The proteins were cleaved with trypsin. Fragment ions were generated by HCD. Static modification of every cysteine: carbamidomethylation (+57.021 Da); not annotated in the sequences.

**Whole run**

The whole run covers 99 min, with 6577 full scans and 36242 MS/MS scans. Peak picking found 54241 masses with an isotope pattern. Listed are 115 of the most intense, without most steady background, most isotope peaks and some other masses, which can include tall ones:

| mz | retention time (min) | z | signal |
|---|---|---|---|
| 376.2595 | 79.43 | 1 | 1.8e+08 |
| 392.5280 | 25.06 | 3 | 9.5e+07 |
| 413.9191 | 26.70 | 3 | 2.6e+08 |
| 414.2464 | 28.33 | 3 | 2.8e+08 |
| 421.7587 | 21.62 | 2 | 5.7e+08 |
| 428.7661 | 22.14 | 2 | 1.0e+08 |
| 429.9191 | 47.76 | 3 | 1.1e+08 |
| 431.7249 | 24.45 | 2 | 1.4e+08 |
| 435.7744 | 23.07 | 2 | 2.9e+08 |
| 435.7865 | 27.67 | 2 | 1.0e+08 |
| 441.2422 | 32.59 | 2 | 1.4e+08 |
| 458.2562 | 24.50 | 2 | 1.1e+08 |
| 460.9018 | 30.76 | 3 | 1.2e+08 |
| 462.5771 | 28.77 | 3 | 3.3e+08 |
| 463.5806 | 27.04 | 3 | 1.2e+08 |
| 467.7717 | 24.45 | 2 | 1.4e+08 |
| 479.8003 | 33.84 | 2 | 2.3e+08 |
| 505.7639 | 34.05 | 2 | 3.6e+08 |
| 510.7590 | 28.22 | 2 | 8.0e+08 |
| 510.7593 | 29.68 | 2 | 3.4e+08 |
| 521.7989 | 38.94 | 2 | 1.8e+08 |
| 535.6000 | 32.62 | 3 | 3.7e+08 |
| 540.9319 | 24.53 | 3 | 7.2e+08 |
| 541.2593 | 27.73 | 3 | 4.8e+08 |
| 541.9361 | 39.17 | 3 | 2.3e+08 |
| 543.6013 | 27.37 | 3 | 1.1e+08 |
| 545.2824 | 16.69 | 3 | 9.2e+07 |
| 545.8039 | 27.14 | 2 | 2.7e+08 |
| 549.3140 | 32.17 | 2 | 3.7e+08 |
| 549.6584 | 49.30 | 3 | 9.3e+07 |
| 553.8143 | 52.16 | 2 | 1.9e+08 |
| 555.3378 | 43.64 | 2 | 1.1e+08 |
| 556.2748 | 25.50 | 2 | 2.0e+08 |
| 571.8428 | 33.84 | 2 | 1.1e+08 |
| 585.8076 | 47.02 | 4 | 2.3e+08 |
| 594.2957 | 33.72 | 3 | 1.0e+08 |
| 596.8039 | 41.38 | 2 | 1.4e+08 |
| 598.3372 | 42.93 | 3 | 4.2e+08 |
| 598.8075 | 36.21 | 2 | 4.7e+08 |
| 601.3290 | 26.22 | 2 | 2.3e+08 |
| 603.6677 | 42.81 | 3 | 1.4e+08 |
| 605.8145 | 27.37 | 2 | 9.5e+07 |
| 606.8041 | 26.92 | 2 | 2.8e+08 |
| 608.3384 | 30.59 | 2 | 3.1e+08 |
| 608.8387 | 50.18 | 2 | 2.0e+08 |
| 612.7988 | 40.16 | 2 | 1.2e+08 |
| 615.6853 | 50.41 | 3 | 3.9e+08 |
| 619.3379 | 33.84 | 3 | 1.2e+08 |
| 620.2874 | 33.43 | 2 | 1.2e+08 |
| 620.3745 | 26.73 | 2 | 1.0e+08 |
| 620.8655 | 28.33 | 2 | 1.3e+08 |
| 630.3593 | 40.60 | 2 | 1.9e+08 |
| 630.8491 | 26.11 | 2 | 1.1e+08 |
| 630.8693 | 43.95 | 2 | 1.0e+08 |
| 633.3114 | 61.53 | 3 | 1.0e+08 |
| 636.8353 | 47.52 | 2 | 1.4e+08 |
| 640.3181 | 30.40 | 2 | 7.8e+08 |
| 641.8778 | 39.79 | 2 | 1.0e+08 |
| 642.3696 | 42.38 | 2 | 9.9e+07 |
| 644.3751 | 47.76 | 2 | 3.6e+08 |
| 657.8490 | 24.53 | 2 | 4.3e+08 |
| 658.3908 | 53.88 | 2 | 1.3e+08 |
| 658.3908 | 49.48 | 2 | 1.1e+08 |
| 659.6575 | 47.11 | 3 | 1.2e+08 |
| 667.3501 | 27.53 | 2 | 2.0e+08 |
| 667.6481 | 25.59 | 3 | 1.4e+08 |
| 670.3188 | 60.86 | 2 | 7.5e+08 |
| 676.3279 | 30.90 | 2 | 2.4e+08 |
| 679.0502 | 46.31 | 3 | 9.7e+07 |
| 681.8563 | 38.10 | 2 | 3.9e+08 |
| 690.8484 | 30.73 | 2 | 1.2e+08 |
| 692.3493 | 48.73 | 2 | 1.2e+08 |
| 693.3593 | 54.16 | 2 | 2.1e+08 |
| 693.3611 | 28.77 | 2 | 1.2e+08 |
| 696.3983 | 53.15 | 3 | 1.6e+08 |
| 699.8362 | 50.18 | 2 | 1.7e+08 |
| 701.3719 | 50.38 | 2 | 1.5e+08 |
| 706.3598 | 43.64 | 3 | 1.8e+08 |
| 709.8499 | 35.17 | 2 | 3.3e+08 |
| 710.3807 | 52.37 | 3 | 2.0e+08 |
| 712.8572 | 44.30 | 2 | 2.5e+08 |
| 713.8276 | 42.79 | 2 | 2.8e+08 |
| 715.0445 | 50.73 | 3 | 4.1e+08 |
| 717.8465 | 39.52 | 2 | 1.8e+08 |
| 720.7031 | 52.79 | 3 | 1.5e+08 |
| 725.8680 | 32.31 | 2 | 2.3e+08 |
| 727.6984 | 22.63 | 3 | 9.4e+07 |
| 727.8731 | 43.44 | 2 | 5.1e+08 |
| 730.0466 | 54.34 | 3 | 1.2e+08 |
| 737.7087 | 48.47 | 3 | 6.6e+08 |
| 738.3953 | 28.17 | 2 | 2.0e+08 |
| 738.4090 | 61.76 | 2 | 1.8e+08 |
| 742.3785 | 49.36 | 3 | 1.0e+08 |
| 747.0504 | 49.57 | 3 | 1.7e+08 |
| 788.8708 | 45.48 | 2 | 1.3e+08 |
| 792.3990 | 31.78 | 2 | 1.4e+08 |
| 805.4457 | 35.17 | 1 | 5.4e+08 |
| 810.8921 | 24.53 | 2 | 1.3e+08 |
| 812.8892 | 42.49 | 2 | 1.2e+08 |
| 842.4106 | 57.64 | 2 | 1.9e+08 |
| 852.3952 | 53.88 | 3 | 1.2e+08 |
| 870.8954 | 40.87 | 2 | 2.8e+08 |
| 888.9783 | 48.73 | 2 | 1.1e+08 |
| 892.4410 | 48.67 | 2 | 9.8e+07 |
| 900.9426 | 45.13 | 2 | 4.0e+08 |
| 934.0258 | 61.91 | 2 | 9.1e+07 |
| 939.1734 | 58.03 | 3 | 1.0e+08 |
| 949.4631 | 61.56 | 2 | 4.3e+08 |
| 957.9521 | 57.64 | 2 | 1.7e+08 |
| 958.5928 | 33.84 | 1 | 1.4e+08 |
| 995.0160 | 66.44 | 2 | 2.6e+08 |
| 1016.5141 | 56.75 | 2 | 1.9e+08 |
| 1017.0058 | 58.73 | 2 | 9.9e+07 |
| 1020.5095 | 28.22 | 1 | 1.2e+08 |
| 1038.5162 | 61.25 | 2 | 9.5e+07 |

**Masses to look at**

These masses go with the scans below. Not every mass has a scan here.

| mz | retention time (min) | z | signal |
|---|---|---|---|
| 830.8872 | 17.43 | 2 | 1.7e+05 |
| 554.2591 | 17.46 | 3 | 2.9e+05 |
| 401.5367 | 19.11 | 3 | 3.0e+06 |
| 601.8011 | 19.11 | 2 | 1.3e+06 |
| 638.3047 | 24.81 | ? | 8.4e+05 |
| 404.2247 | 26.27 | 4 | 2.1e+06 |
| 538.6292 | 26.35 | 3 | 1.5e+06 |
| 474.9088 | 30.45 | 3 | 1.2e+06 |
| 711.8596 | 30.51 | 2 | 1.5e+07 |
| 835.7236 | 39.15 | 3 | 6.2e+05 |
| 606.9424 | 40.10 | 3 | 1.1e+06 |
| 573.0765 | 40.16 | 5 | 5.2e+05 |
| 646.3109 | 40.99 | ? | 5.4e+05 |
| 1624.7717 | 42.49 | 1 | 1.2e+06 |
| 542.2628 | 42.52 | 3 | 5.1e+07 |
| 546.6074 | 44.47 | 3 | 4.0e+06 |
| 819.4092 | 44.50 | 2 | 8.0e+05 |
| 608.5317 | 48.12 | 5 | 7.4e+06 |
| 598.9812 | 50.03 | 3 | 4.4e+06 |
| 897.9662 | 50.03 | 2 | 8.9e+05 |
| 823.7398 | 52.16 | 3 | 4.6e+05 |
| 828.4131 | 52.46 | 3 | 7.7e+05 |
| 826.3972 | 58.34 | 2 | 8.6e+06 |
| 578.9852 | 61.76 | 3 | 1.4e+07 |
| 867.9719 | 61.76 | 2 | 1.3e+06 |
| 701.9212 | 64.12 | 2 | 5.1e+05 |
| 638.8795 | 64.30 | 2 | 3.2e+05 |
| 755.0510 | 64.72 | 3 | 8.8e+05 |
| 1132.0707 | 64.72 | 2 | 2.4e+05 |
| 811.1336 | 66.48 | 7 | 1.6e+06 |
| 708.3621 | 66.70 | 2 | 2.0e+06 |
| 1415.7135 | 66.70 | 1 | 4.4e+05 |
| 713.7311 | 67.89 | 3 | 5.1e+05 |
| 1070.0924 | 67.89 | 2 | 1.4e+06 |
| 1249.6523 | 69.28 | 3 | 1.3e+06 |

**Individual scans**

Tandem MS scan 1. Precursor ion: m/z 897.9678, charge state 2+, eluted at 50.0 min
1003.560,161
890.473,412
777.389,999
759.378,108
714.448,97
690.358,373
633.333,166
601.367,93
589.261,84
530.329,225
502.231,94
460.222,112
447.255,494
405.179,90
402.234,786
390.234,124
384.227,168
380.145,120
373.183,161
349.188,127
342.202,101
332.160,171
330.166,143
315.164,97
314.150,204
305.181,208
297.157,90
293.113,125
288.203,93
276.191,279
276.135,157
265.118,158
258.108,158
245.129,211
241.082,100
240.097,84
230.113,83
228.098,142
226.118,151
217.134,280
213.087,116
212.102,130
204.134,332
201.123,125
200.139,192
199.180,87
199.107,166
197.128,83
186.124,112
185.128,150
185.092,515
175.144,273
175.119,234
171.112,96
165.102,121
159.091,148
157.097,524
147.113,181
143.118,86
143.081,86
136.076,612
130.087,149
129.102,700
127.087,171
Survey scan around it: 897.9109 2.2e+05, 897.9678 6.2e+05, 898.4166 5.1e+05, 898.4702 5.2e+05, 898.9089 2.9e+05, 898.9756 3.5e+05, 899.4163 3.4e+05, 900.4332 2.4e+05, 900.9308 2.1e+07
Fragment ions:
- 147.113: y1 +K
- 204.134: y2 +G
- 305.181: y3 +T
- 402.234: y4 +P
- 530.329: y5 +K
- 601.367: y6 +A
- 714.448: y7 +L
- 185.092: b2 +SP
- 332.160: b3 +F
- 460.222: b4 +Q
- 589.261: b5 +E
- 129.102: y1-18
- 130.087: y1-17
- 186.124: y2-18
- 384.227: y4-18
- 314.150: b3-18
- 157.097: a2
- 330.166: int. TDL
- 342.202: int. DLL
- 380.145: int. YTD
- 405.179: int. FQE
- 502.231: int. PFQE
- 136.076: imm. Y
Candidates: {"SPFQEYTDLLAKPTGK": "99%"}

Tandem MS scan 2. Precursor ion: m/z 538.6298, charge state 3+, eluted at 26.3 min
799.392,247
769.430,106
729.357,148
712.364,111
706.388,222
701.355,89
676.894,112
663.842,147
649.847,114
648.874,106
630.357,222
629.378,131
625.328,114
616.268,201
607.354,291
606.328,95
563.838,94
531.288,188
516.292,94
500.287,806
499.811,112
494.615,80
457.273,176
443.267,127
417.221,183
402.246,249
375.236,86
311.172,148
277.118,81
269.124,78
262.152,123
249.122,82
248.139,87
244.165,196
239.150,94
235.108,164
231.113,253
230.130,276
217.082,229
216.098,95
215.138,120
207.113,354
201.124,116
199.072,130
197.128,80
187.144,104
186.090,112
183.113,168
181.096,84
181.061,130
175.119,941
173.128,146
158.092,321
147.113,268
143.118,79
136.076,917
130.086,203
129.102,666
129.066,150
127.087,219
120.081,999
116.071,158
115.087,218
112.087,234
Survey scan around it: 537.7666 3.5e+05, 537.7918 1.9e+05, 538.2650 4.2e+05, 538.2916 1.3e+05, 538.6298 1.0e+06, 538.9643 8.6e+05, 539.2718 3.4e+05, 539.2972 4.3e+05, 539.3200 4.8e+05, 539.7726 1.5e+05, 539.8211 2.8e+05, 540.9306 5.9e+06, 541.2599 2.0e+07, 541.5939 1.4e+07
Fragment ions:
- 175.119: y1 +R
- 402.246: y4 +GGL
- 531.288: y5 +E
- 630.357: y6 +V
- 443.267: y8(2+) +VR
- 499.811: y9(2+) +I
- 563.838: y10(2+) +Q
- 607.354: y11(2+) +S
- 457.273: y12(3+) +R
- 500.287: y13(3+) +E
- 616.268: b5
- 729.357: b6 +I
- 663.842: b12(2+)
- 158.092: y1-17
- 769.430: y7-17
- 676.894: y12-17(2+)
- 217.082: a2
- 701.355: a6
- 112.087: imm. R-17
Candidates: {"DERSQIVRVEGGLR": "99%"}

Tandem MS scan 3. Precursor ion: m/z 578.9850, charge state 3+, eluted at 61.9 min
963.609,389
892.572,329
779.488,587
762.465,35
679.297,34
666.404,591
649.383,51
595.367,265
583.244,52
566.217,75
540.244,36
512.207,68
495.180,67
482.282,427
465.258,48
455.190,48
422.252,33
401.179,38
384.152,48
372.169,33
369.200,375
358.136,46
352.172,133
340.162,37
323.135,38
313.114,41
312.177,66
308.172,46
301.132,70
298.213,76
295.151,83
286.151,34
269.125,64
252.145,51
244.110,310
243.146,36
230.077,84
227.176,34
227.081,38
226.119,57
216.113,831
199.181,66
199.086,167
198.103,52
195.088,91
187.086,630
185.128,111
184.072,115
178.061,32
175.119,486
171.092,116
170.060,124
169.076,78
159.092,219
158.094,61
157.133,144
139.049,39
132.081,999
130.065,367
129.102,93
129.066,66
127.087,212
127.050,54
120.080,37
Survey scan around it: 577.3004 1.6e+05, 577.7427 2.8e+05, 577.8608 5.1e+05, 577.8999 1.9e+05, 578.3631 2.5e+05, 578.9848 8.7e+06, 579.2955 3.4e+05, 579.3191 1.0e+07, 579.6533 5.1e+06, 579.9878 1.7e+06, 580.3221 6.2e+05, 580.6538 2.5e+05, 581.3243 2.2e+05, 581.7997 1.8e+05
Fragment ions:
- 175.119: y1 +R
- 312.177: y2 +H
- 369.200: y3 +G
- 482.282: y4 +L
- 595.367: y5 +I
- 666.404: y6 +A
- 779.488: y7 +I
- 892.572: y8 +I
- 963.609: y9 +A
- 244.110: b2 +GW
- 301.132: b3 +G
- 372.169: b4 +A
- 158.094: y1-17
- 295.151: y2-17
- 352.172: y3-17
- 465.258: y4-17
- 649.383: y6-17
- 762.465: y7-17
- 216.113: a2
- 129.066: int. GA
- 157.133: int. AI-28
- 185.128: int. AI
- 195.088: int. GH
- 199.181: int. II-28
- 227.176: int. II
- 230.077: int. DN
- 243.146: int. K[Carbamyl]A
- 286.151: int. NK[Carbamyl]
- 298.213: int. AII
- 308.172: int. LGH
- 358.136: int. GADN
- 401.179: int. DNK[Carbamyl]
- 159.092: imm. W
Candidates: {"GWGADNK[Carbamyl]AIIAILGHR": "90%"}

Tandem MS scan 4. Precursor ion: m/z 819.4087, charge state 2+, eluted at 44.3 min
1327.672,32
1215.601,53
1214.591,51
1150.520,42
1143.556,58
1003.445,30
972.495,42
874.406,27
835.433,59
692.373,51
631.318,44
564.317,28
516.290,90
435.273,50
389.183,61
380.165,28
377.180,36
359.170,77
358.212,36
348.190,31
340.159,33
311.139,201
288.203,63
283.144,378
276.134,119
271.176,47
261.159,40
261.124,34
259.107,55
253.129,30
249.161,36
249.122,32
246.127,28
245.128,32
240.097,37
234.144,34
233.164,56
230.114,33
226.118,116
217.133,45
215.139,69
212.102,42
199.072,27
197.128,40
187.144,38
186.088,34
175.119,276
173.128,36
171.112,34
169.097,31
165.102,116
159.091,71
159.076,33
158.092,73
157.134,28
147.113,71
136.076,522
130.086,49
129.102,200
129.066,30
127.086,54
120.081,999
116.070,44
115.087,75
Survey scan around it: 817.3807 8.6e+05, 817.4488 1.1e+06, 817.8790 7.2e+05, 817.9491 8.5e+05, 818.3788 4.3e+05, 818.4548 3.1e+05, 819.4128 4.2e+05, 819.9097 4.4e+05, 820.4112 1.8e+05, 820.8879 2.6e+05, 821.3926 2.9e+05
Fragment ions:
- 175.119: y1 +R
- 288.203: y2 +L
- 435.273: y3 +F
- 564.317: y4 +E
- 692.373: y5 +Q
- 835.433: y6 +E[Methyl]
- 972.495: y7 +H
- 1143.556: y9 +GN
- 1214.591: y10 +A
- 1327.672: y11 +L
- 311.139: b2 +FY
- 158.092: y1-17
- 271.176: y2-17
- 283.144: a2
- 129.066: int. AG
- 233.164: int. FL-28
- 261.159: int. FL
- 348.190: int. YLA
- 380.165: int. AGNH
- 120.081: imm. F
- 136.076: imm. Y
- 1215.601: y10 M+1
Candidates: {"FYLAGNHE[Methyl]QEFLR": "90%"}

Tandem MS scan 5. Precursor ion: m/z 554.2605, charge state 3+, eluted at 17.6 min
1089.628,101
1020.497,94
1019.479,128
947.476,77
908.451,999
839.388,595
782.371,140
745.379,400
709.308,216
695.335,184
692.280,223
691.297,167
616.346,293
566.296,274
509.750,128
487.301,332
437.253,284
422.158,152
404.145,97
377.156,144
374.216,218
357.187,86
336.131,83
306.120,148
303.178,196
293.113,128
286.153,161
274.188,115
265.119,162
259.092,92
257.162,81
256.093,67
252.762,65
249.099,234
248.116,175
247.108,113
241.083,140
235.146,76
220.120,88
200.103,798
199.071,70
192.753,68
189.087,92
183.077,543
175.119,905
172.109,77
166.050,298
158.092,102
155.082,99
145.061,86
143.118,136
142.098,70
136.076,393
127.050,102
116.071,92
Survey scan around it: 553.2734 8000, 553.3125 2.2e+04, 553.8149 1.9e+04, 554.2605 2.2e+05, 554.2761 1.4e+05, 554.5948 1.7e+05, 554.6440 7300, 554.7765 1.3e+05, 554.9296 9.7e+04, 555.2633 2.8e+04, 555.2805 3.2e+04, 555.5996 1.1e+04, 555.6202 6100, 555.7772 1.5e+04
Fragment ions:
- 175.119: y1 +R
- 274.188: y2 +V
- 437.253: y3 +Y
- 566.296: y4 +E
- 695.335: y5 +E
- 782.371: y6 +S
- 839.388: y7 +G
- 709.308: b9
- 158.092: y1-17
- 257.162: y2-17
- 248.116: b2-18
- 249.099: b2-17
- 306.120: b3-17
- 377.156: b4-17
- 691.297: b9-18
- 692.280: b9-17
- 404.145: int. EEY-18
- 422.158: int. EEY
- 136.076: imm. Y
Candidates: {"QHGASGGGGLGSEEYVR": "99%"}

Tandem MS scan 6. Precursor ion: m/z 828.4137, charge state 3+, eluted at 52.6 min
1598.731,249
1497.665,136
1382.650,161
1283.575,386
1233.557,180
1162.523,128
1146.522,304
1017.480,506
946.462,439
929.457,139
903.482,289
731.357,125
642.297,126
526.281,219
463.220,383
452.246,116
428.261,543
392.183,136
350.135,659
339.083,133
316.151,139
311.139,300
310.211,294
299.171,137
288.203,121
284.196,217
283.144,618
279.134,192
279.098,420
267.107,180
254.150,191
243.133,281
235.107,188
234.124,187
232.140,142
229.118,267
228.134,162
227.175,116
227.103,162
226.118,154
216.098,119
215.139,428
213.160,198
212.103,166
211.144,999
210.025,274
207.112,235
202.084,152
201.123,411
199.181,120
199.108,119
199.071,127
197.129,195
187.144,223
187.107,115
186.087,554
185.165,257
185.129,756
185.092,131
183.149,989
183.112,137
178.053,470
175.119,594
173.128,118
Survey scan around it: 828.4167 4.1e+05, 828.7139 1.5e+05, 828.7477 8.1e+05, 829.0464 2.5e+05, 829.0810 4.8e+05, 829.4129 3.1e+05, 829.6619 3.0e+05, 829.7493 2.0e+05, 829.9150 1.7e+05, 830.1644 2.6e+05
Fragment ions:
- 175.119: y1 +R
- 232.140: y2 +G
- 428.261: y4 +PV
- 731.357: y6 +CE[Methyl]
- 1017.480: y9 +ASQ
- 1146.522: y10 +E
- 1283.575: y11 +H
- 642.297: y11(2+)
- 1382.650: y12 +V
- 1497.665: y13 +D
- 1598.731: y14 +T
- 185.129: b2 +IA
- 463.220: b4 +YD
- 254.150: int. PVG
- 310.211: int. PIV
- 316.151: int. VTD
- 350.135: int. AYD
- 392.183: int. YDI
Candidates: {"IAYDIPIVTDVHEASQCE[Methyl]PVGR": "90%"}

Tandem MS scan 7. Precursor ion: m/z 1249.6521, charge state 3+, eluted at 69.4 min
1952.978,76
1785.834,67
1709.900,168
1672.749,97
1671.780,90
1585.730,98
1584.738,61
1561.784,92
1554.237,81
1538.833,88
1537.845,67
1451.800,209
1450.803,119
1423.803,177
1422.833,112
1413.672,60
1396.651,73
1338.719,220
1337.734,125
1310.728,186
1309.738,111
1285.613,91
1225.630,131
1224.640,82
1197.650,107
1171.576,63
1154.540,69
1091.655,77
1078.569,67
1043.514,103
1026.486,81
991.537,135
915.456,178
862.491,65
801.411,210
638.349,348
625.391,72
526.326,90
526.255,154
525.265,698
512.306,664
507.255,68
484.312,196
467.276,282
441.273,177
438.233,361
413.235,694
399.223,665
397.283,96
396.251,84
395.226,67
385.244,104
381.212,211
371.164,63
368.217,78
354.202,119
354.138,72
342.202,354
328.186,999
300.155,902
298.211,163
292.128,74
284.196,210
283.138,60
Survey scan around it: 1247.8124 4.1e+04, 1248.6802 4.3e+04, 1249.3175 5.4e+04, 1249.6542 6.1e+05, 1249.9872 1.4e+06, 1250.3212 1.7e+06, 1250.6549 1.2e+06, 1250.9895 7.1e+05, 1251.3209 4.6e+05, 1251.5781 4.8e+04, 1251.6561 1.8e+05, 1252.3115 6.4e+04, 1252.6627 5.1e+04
Fragment ions:
- 381.212: y3 +FSK
- 438.233: y4 +G
- 525.265: y5 +S
- 638.349: y6 +L
- 801.411: y7 +Y
- 915.456: y8 +N
- 1043.514: y9 +Q
- 1171.576: y10 +Q
- 1285.613: y11 +N
- 1413.672: y12 +Q
- 1585.730: y14 +GN[Deamidated]
- 1672.749: y15 +S
- 1785.834: y16 +L
- 1561.784: y28(2+)
- 328.186: b3 +VLD
- 441.273: b4 +L
- 512.306: b5 +A
- 625.391: b6 +I
- 1091.655: b10
- 507.255: y5-18
- 1026.486: y9-17
- 1154.540: y10-17
- 1396.651: y12-17
- 484.312: a5
- 283.138: int. PGQ
- 292.128: int. SGF
- 298.211: int. LAI
- 300.155: int. DLA
- 342.202: int. LDL
- 371.164: int. QNQ
- 413.235: int. LDLA
Candidates: {"VLDLAIPVNRPGQLQSFLLSGN[Deamidated]QNQQNYLSGFSK": "85%"}

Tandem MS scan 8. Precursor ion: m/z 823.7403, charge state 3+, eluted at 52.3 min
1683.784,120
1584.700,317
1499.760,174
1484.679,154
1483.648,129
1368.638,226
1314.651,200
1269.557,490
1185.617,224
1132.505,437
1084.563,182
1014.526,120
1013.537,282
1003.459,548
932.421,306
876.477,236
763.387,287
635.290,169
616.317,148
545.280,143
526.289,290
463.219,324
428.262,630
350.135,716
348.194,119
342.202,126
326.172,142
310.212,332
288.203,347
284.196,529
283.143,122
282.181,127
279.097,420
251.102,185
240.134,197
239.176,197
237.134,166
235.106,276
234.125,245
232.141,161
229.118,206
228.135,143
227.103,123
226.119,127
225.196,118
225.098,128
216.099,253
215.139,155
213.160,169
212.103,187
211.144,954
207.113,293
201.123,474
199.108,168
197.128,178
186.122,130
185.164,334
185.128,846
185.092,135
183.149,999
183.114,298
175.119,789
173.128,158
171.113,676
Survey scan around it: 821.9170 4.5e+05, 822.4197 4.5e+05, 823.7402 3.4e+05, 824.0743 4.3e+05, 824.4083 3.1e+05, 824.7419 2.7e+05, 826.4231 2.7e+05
Fragment ions:
- 175.119: y1 +R
- 232.141: y2 +G
- 428.262: y4 +PV
- 932.421: y8
- 1003.459: y9 +A
- 1132.505: y10 +E
- 1269.557: y11 +H
- 635.290: y11(2+)
- 1368.638: y12 +V
- 1483.648: y13 +D
- 1584.700: y14 +T
- 1683.784: y15 +V
- 185.128: b2 +IA
- 348.194: b3 +Y
- 463.219: b4 +D
- 310.212: int. PIV
- 326.172: int. DIP
- 350.135: int. AYD
- 526.289: int. PIVTD
Candidates: {"IAYDIPIVTDVHEASQCEPVGR": "50%", "IAYDLPIVTDVHEASQCEPVGR": "50%"}
The sequence fits with Ile and with Leu.

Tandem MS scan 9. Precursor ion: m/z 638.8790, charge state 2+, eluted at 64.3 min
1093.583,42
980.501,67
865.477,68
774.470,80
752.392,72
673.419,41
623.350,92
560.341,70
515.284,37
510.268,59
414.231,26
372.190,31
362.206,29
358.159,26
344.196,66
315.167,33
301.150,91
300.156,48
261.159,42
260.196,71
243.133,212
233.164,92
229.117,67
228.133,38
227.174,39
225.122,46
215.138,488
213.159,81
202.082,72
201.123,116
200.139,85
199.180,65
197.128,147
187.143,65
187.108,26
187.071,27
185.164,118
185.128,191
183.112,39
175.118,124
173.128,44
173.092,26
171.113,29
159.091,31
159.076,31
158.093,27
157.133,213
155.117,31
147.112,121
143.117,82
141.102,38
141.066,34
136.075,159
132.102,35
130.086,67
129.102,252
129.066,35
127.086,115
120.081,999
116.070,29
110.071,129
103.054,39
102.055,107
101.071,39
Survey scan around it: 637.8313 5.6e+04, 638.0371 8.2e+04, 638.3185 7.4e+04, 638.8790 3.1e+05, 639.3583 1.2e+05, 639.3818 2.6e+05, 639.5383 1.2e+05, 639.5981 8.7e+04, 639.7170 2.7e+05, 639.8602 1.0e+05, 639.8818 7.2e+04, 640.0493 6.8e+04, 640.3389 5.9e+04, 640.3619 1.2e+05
Fragment ions:
- 147.112: y1 +K
- 260.196: y2 +L
- 560.341: y5 +SNV
- 673.419: y6 +I
- 774.470: y7 +T
- 243.133: b2 +EL
- 129.102: y1-18
- 130.086: y1-17
- 225.122: b2-18
- 372.190: b3-18
- 102.055: a1
- 215.138: a2
- 362.206: a3
- 301.150: int. SNV
- 315.167: int. ISN
- 414.231: int. ISNV
- 120.081: imm. F
Candidates: {"ELFLTISNVLK": "99%"}

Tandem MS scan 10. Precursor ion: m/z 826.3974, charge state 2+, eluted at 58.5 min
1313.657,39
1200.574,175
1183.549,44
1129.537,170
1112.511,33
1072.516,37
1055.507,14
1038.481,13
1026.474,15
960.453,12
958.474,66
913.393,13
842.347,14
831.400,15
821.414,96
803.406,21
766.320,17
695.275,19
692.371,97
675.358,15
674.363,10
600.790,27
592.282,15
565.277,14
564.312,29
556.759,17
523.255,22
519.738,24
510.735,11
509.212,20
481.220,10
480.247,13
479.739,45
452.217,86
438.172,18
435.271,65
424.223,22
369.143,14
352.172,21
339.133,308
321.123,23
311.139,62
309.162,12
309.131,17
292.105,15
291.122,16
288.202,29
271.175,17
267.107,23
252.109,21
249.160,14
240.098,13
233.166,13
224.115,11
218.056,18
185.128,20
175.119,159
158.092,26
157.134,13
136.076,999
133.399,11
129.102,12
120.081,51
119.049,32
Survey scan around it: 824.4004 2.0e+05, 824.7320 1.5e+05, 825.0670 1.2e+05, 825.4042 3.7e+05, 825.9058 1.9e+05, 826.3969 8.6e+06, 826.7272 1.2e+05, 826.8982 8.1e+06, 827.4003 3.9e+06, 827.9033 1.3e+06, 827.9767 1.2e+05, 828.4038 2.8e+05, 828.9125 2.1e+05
Relative to scan 4, this peptide measures about 13.98 Da heavier. Shared peaks include scan 4's y1, y2, y3, y4 and y5.
Fragment ions:
- 175.119: y1 +R
- 288.202: y2 +L
- 435.271: y3 +F
- 564.312: y4 +E
- 692.371: y5 +Q
- 821.414: y6 +E
- 958.474: y7 +H
- 479.739: y7(2+)
- 1072.516: y8 +N
- 1129.537: y9 +G
- 565.277: y9(2+)
- 1200.574: y10 +A
- 600.790: y10(2+)
- 1313.657: y11 +L
- 339.133: b2 +[Formyl]-FY
- 452.217: b3 +L
- 523.255: b4 +A
- 158.092: y1-17
- 271.175: y2-17
- 674.363: y5-18
- 803.406: y6-18
- 1112.511: y9-17
- 556.759: y9-17(2+)
- 1183.549: y10-17
- 592.282: y10-17(2+)
- 321.123: b2-18
- 311.139: a2
- 424.223: a3
- 157.134: int. LA-28
- 185.128: int. LA
- 224.115: int. NH-28
- 252.109: int. NH
- 267.107: int. HE
- 309.131: int. GNH
- 438.172: int. GNHE
- 509.212: int. NHEQ
- 120.081: imm. F
- 136.076: imm. Y
Candidates: {"[Formyl]-FYLAGNHEQEFLR": "90%"}

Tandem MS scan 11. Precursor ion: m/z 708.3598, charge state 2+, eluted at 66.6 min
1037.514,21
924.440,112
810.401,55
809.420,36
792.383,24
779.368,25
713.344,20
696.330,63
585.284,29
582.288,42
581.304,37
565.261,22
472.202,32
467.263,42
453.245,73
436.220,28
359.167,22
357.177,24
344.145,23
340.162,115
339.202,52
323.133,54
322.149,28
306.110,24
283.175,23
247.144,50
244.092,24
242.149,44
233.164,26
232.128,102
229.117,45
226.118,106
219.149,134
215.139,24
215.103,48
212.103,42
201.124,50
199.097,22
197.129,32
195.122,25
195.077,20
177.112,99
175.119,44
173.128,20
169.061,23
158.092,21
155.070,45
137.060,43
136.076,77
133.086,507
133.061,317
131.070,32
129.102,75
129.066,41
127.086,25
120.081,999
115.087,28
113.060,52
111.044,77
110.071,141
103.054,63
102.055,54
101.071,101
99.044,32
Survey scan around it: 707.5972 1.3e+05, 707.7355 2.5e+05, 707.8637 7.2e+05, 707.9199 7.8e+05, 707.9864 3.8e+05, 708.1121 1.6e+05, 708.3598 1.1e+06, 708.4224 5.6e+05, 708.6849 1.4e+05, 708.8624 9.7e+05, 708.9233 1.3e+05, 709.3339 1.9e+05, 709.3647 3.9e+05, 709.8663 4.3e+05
Fragment ions:
- 133.061: y1 +N
- 232.128: y2 +V
- 212.103: b2 +NP
- 340.162: b3 +Q
- 453.245: b4 +L
- 581.304: b5 +Q
- 696.330: b6 +D
- 809.420: b7 +L
- 924.440: b8 +D
- 215.103: y2-17
- 195.077: b2-17
- 322.149: b3-18
- 323.133: b3-17
- 436.220: b4-17
- 792.383: b7-17
- 201.124: int. DL-28
- 219.149: int. FV-28
- 226.118: int. PQ
- 229.117: int. DL
- 242.149: int. QL
- 244.092: int. QD
- 247.144: int. FV
- 339.202: int. PQL
- 344.145: int. DLD
- 357.177: int. LQD
- 467.263: int. PQLQ
- 472.202: int. QDLD
- 582.288: int. PQLQD
- 101.071: imm. Q
- 120.081: imm. F
Candidates: {"NPQLQDLDIFVN": "99%"}

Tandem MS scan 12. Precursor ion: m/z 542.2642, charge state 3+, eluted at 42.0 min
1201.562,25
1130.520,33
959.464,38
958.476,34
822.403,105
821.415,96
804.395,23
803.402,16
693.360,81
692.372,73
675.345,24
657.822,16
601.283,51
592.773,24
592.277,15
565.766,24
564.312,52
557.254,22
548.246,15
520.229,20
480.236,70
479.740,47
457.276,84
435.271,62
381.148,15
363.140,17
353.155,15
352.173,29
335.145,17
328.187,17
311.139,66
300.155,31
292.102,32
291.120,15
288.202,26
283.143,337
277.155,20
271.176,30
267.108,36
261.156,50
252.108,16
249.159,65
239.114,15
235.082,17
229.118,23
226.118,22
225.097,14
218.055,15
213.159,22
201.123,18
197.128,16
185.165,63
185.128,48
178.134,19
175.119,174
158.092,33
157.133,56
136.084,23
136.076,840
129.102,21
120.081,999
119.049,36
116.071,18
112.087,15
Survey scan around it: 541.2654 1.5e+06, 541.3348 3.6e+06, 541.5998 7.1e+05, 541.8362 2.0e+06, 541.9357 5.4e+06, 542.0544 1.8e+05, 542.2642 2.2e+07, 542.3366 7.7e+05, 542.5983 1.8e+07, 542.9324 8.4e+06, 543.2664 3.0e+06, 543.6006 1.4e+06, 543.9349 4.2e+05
Against scan 4, this peptide measures about 13.03 Da lighter. Shared peaks include scan 4's b2, y1, y2, y3, y4 and y5. Moved by the same mass: that scan's y9 to 1130.520, y10 to 1201.562.
Fragment ions:
- 175.119: y1 +R
- 288.202: y2 +L
- 435.271: y3 +F
- 564.312: y4 +E
- 692.372: y5 +Q
- 821.415: y6 +E
- 958.476: y7 +H
- 479.740: y7(2+)
- 1130.520: y9 +GN[Deamidated]
- 565.766: y9(2+)
- 1201.562: y10 +A
- 601.283: y10(2+)
- 657.822: y11(2+) +L
- 311.139: b2 +FY
- 158.092: y1-17
- 271.176: y2-17
- 675.345: y5-17
- 803.402: y6-18
- 804.395: y6-17
- 557.254: y9-17(2+)
- 592.277: y10-18(2+)
- 592.773: y10-17(2+)
- 283.143: a2
- 157.133: int. LA-28
- 185.128: int. LA
- 239.114: int. HE-28
- 249.159: int. YL-28
- 267.108: int. HE
- 277.155: int. YL
- 381.148: int. AGN[Deamidated]H
- 112.087: imm. R-17
- 120.081: imm. F
- 136.076: imm. Y
Candidates: {"FYLAGN[Deamidated]HEQEFLR": "95%"}

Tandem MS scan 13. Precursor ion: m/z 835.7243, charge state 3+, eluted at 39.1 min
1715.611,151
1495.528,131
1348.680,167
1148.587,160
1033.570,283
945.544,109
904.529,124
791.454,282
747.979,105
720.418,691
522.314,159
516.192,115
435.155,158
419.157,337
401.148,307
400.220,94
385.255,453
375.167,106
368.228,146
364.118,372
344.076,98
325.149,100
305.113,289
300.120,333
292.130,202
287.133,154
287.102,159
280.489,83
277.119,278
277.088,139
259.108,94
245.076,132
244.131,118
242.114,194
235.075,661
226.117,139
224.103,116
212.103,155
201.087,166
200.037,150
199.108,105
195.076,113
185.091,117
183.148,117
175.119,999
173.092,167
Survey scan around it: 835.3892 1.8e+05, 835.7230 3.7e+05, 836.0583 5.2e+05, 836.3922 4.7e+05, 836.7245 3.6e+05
Fragment ions:
- 175.119: y1 +R
- 385.255: y3 +PI
- 522.314: y4 +H
- 720.418: y6 +PT
- 791.454: y7 +A
- 904.529: y8 +L
- 1033.570: y9 +E
- 1148.587: y10 +D
- 1348.680: y12 +AE
- 235.075: b2 +SM[Oxidation]
- 364.118: b3 +E
- 435.155: b4 +A
- 368.228: y3-17
- 300.120: b3-64
- 173.092: int. TA
- 199.108: int. PT
- 201.087: int. EA
- 226.117: int. TAA-18
- 244.131: int. TAA
- 245.076: int. ED
- 277.088: int. M[Oxidation]E
- 292.130: int. YQ
Candidates: {"SM[Oxidation]EAYQTASTAAEDELAPTHPIR": "99%"}

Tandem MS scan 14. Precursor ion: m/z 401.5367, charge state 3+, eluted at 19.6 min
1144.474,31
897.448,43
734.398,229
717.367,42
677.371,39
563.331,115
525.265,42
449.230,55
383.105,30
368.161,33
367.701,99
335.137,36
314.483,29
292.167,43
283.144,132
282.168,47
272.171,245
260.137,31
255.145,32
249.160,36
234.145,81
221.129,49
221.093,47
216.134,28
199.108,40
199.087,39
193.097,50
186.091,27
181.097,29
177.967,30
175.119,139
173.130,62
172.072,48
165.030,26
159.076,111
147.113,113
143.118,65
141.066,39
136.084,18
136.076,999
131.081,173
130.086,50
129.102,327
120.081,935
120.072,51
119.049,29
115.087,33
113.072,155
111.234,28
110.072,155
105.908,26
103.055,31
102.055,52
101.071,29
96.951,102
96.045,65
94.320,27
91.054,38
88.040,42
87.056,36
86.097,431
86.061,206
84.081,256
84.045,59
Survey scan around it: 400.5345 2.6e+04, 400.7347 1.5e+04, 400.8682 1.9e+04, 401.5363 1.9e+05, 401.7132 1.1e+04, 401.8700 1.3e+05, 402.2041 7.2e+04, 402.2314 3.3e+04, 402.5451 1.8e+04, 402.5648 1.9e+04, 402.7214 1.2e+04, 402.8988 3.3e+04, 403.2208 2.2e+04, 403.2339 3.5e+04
Fragment ions:
- 175.119: y1 +R
- 272.171: y2 +P
- 563.331: y4 +YK
- 282.168: y4(2+)
- 677.371: y5 +N
- 734.398: y6 +G
- 367.701: y6(2+)
- 897.448: y7 +Y
- 449.230: y7(2+)
- 159.076: b2 +GT
- 255.145: y2-17
- 717.367: y6-17
- 141.066: b2-18
- 131.081: a2
- 172.072: int. GN
- 193.097: int. YG-28
- 221.093: int. YG
- 292.167: int. YK
- 335.137: int. YGN
- 368.161: int. FYG
- 84.081: imm. K-17
- 87.056: imm. N
- 120.081: imm. F
- 136.076: imm. Y
Candidates: {"GTFYGNYKPR": "99%"}

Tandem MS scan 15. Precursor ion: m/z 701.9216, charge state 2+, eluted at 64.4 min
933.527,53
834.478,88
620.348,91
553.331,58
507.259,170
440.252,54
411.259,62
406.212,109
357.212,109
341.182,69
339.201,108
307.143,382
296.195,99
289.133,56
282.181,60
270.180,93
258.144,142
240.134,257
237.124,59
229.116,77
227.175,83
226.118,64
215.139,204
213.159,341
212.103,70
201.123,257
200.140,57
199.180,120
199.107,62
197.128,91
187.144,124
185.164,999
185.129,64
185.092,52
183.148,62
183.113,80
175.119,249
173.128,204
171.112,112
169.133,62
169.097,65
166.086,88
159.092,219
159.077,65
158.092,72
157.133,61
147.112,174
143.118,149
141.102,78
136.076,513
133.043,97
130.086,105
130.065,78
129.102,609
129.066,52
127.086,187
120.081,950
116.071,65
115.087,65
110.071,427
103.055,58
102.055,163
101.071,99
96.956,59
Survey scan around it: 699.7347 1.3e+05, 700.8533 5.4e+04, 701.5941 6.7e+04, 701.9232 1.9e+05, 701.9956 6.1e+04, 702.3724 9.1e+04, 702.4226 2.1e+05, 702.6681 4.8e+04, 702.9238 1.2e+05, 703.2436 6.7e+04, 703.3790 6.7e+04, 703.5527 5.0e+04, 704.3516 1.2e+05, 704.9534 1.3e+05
Fragment ions:
- 147.112: y1 +K
- 307.143: y2 +C
- 406.212: y3 +V
- 507.259: y4 +T
- 620.348: y5 +L
- 834.478: y7 +TL
- 213.159: b2 +VI
- 270.180: b3 +G
- 357.212: b4 +S
- 129.102: y1-18
- 130.086: y1-17
- 289.133: y2-18
- 339.201: b4-18
- 185.164: a2
- 240.134: int. IGS-18
- 258.144: int. IGS
- 133.043: imm. C(cam)
Candidates: {"VIGSLVTLLTVCK": "99%"}

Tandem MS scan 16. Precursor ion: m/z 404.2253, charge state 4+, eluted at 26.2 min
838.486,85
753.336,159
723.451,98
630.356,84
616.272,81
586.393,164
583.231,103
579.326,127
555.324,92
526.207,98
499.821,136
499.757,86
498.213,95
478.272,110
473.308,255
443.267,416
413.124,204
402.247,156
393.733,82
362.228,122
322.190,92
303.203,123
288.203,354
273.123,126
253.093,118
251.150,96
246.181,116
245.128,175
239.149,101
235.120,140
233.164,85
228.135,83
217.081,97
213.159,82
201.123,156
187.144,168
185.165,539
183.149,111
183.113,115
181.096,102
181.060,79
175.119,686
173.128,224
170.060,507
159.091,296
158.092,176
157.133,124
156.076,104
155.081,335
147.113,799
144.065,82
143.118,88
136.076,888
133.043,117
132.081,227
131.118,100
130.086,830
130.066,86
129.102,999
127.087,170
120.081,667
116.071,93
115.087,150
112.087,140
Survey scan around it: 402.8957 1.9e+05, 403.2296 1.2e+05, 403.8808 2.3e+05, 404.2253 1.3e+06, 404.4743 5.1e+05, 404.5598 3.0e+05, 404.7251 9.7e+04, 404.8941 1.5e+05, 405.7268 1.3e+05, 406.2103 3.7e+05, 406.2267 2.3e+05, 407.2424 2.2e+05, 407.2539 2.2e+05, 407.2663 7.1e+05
The same neutral mass as scan 2, at another charge and at about the same time. Recurring here: that scan's b5, y1, y4, y6 and y8(2+).
Fragment ions:
- 175.119: y1 +R
- 288.203: y2 +L
- 402.247: y4 +GG
- 630.356: y6 +VE
- 393.733: y7(2+) +R
- 443.267: y8(2+) +V
- 616.272: b5
- 158.092: y1-17
- 555.324: y10-17(2+)
- 217.081: a2
- 112.087: imm. R-17
Candidates: {"DERSQIVRVEGGLR": "98%"}

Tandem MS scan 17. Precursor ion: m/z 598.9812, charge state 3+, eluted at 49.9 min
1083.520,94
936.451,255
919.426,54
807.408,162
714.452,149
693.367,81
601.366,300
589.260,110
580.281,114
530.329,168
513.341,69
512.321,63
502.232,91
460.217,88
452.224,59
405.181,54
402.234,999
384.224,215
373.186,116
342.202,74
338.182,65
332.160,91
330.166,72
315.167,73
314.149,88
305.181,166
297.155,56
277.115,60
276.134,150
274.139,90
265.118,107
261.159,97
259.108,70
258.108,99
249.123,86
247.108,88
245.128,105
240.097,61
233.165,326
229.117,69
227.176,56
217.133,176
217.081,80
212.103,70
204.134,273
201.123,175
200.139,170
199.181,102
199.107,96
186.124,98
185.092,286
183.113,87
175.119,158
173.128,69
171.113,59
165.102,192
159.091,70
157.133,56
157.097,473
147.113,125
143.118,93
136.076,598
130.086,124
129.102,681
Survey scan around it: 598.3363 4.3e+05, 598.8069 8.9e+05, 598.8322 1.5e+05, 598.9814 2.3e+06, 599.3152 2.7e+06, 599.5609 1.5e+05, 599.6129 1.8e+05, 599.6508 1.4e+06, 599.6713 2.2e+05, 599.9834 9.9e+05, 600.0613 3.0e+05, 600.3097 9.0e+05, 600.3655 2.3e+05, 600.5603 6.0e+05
Same neutral mass as scan 1, in a different charge state and at about the same time. Recurring here: scan 1's b5, y1, y2, y3, y4, y5, y6 and y7.
Fragment ions:
- 147.113: y1 +K
- 204.134: y2 +G
- 305.181: y3 +T
- 402.234: y4 +P
- 530.329: y5 +K
- 601.366: y6 +A
- 714.452: y7 +L
- 185.092: b2 +SP
- 332.160: b3 +F
- 460.217: b4 +Q
- 589.260: b5 +E
- 129.102: y1-18
- 130.086: y1-17
- 186.124: y2-18
- 384.224: y4-18
- 512.321: y5-18
- 314.149: b3-18
- 157.097: a2
- 171.113: int. PT-28
- 199.107: int. PT
- 199.181: int. LL-28
- 200.139: int. AK
- 201.123: int. DL-28
- 217.081: int. TD
- 217.133: int. PF-28
- 227.176: int. LL
- 229.117: int. DL
- 240.097: int. QE-18
- 245.128: int. PF
- 247.108: int. YT-18
- 258.108: int. QE
- 265.118: int. YT
- 276.134: int. FQ
- 330.166: int. TDL
- 342.202: int. DLL
- 373.186: int. PFQ
- 502.232: int. PFQE
- 136.076: imm. Y
Candidates: {"SPFQEYTDLLAKPTGK": "99%"}
Looks chimeric with: IFENLQNYR [z=2] - y1 175.119, b2 261.159, y2 338.182, y3 452.224, y4 580.281, y5 693.367, y6 807.408, y7 936.451, y8 1083.520

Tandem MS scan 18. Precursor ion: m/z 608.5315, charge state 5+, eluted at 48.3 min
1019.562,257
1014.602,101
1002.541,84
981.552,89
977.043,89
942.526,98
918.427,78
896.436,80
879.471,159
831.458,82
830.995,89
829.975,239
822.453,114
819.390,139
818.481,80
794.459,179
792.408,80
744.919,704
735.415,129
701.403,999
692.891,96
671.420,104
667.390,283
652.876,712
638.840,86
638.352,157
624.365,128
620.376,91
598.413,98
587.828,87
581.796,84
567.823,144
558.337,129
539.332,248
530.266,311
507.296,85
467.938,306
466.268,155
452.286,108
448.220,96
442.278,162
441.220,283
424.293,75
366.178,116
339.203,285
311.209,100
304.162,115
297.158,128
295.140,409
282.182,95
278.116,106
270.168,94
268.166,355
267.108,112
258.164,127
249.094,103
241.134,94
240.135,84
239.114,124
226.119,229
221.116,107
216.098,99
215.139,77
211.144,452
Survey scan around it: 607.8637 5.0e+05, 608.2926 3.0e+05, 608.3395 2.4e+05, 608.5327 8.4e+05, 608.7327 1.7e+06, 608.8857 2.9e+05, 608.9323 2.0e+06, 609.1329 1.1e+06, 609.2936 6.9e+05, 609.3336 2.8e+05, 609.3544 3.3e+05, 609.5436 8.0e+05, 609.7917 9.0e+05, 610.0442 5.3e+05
Fragment ions: -
Candidates: not identified

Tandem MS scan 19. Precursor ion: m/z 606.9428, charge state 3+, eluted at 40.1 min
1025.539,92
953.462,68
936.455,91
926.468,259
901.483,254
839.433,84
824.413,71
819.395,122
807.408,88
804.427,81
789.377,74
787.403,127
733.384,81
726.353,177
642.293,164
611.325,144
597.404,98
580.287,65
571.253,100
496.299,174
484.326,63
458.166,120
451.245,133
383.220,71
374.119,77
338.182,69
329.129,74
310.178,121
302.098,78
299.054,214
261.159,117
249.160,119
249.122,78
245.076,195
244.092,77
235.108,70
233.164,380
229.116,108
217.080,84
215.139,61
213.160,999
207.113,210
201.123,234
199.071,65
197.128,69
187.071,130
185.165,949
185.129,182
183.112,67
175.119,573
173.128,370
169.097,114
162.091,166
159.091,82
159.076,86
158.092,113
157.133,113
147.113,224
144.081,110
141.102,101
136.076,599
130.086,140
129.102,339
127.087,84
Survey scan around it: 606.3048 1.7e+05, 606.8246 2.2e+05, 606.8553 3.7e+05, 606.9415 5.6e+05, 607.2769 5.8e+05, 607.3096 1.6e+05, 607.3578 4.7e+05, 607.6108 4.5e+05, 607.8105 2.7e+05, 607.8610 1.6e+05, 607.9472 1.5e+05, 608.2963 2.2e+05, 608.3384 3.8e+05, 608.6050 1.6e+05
Fragment ions:
- 175.119: y1 +R
- 383.220: y3 +AH
- 496.299: y4 +L
- 611.325: y5 +D
- 726.353: y6 +D
- 839.433: y7 +I
- 926.468: y8 +S
- 1025.539: y9 +V
- 235.108: b2 +FS
- 158.092: y1-17
- 207.113: a2
Candidates: {"FSGEDEEVSIDDLAHR": "99%"}

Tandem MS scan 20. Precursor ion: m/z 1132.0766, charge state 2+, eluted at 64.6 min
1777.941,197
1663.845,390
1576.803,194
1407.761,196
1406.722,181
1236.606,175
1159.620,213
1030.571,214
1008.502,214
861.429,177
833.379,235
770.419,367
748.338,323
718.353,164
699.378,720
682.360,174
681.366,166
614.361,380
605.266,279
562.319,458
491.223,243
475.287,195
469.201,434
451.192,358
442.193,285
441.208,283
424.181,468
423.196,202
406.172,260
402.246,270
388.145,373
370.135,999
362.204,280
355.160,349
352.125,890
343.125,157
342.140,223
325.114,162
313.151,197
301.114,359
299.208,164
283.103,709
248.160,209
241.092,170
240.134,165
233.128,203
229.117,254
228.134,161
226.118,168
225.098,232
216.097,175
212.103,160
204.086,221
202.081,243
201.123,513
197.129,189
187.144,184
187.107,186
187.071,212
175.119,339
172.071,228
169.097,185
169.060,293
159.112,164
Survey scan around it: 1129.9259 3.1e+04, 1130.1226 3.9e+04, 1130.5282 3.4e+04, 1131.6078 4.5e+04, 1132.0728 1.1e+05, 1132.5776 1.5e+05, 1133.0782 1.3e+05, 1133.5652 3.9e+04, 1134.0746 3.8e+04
Fragment ions:
- 248.160: y2 +TK
- 362.204: y3 +N
- 475.287: y4 +L
- 562.319: y5 +S
- 699.378: y6 +H
- 770.419: y7 +A
- 1030.571: y9 +FL
- 1159.620: y10 +E
- 1576.803: y14
- 1663.845: y15 +S
- 187.071: b2 +EG
- 301.114: b3 +N
- 388.145: b4 +S
- 1008.502: b19(2+)
- 681.366: y6-18
- 169.060: b2-18
- 283.103: b3-18
- 370.135: b4-18
- 469.201: b5-18
- 406.172: int. SGFN
Candidates: {"EGNSVLSGFNVEFLAHSLNTK": "99%"}

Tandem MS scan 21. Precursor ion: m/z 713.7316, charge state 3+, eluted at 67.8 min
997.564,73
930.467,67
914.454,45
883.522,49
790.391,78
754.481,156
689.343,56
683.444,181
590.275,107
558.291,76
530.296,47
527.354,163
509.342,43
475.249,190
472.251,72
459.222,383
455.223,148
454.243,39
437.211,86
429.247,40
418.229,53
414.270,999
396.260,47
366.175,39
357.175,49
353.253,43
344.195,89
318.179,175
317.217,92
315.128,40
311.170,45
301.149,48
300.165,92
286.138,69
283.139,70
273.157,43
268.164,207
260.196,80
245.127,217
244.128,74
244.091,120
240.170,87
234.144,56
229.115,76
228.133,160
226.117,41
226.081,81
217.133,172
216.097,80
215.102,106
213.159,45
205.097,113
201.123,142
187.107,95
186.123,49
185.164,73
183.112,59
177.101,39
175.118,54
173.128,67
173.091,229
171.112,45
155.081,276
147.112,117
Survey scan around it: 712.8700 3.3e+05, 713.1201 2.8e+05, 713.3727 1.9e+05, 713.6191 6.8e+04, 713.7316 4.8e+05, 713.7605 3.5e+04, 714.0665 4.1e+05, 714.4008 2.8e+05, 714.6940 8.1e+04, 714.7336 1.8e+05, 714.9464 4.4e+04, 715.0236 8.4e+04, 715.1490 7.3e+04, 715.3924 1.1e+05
Fragment ions:
- 147.112: y1 +K
- 260.196: y2 +I
- 317.217: y3 +G
- 414.270: y4 +P
- 527.354: y5 +L
- 683.444: y7 +GV
- 754.481: y8 +A
- 883.522: y9 +E
- 997.564: y10 +N
- 173.091: b2 +TA
- 244.128: b3 +A
- 301.149: b4 +G
- 472.251: b5 +K[Carbamyl]
- 930.467: b9
- 396.260: y4-18
- 155.081: b2-18
- 226.117: b3-18
- 283.139: b4-18
- 454.243: b5-18
- 455.223: b5-17
- 273.157: a4
- 171.112: int. GI
- 185.164: int. VL-28
- 187.107: int. VD-28
- 213.159: int. VL
- 215.102: int. VD
- 216.097: int. NE-28
- 217.133: int. PF-28
- 226.081: int. NE-18
- 228.133: int. LN
- 244.091: int. NE
- 245.127: int. PF
- 268.164: int. LPG
- 300.165: int. AGK[Carbamyl]
- 315.128: int. NEA
- 344.195: int. PFV
- 357.175: int. LNE
- 459.222: int. PFVD
- 558.291: int. PFVDV
Candidates: {"TAAGK[Carbamyl]PFVDVLNEAGVLPGIK": "90%"}

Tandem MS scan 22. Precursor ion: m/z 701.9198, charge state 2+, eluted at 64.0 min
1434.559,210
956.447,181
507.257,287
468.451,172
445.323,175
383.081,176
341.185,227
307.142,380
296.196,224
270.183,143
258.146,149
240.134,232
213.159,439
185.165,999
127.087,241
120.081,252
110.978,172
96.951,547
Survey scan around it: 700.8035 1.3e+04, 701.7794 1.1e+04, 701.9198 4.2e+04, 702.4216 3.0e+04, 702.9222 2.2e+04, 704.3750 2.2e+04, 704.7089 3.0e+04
The same precursor as scan 15 and at about the same time. Recurring here: scan 15's b2, b3, y2 and y4.
Fragment ions:
- 307.142: y2 +CK
- 507.257: y4 +TV
- 213.159: b2 +VI
- 270.183: b3 +G
- 185.165: a2
- 240.134: int. IGS-18
- 258.146: int. IGS
Candidates: {"VIGSLVTLLTVCK": "70%"}

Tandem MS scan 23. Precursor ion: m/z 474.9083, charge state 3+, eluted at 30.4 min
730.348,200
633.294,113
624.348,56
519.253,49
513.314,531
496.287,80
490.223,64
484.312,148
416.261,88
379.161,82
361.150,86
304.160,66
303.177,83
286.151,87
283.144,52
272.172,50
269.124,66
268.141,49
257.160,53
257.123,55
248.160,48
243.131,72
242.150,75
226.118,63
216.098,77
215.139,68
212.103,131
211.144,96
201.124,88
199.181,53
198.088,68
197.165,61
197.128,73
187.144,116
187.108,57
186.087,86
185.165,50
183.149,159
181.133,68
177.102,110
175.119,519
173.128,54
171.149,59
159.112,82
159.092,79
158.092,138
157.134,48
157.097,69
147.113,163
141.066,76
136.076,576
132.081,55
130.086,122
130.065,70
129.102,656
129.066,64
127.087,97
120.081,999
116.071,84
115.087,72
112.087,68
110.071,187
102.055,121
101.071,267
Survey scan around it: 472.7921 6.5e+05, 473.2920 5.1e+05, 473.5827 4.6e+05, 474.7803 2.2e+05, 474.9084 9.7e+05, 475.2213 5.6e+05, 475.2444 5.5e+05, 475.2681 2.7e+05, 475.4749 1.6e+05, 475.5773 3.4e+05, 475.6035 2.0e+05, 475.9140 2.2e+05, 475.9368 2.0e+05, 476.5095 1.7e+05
Fragment ions:
- 175.119: y1 +R
- 303.177: y2 +Q
- 416.261: y3 +L
- 513.314: y4 +P
- 257.160: y4(2+)
- 216.098: b2 +QS
- 379.161: b3 +Y
- 158.092: y1-17
- 286.151: y2-17
- 496.287: y4-17
- 624.348: y5-17
- 198.088: b2-18
- 361.150: b3-18
- 101.071: a1
- 183.149: int. PL-28
- 186.087: int. AN
- 211.144: int. PL
- 226.118: int. QP
- 242.150: int. LQ
- 257.123: int. ANA
- 112.087: imm. R-17
- 120.081: imm. F
- 136.076: imm. Y
Candidates: {"QSYFANAQPLQR": "99%"}

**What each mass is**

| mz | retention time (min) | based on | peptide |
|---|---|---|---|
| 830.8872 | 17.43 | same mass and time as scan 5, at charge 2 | QHGASGGGGLGSEEYVR |
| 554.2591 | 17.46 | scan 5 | QHGASGGGGLGSEEYVR |
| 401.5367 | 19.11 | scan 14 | GTFYGNYKPR |
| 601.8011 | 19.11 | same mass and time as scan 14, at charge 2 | GTFYGNYKPR |
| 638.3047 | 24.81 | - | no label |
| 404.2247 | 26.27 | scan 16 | DERSQIVRVEGGLR |
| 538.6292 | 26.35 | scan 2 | DERSQIVRVEGGLR |
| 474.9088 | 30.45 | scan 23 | QSYFANAQPLQR |
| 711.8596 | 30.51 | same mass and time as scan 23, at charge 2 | QSYFANAQPLQR |
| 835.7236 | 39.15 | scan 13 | SM[Oxidation]EAYQTASTAAEDELAPTHPIR |
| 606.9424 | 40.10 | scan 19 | FSGEDEEVSIDDLAHR |
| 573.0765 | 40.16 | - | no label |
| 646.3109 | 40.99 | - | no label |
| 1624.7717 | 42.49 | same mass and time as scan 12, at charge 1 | FYLAGN[Deamidated]HEQEFLR |
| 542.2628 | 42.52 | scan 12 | FYLAGN[Deamidated]HEQEFLR |
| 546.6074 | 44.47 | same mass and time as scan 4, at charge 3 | FYLAGNHE[Methyl]QEFLR |
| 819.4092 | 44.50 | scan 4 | FYLAGNHE[Methyl]QEFLR |
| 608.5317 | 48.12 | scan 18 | no label |
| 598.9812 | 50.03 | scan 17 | SPFQEYTDLLAKPTGK |
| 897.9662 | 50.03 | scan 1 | SPFQEYTDLLAKPTGK |
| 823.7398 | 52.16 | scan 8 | IAYDIPIVTDVHEASQCEPVGR (I or L uncertain) |
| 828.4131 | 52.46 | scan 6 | IAYDIPIVTDVHEASQCE[Methyl]PVGR |
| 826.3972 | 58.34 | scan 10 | [Formyl]-FYLAGNHEQEFLR |
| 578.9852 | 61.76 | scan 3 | GWGADNK[Carbamyl]AIIAILGHR |
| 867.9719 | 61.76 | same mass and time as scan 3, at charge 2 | GWGADNK[Carbamyl]AIIAILGHR |
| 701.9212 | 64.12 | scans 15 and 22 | VIGSLVTLLTVCK |
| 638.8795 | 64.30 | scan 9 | ELFLTISNVLK |
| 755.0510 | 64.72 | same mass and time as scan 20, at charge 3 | EGNSVLSGFNVEFLAHSLNTK |
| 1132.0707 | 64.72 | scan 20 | EGNSVLSGFNVEFLAHSLNTK |
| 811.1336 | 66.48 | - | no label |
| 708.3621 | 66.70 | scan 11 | NPQLQDLDIFVN |
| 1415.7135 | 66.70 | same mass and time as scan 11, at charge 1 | NPQLQDLDIFVN |
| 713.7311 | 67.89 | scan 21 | TAAGK[Carbamyl]PFVDVLNEAGVLPGIK |
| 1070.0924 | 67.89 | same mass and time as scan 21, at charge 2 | TAAGK[Carbamyl]PFVDVLNEAGVLPGIK |
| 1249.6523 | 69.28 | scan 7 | VLDLAIPVNRPGQLQSFLLSGN[Deamidated]QNQQNYLSGFSK |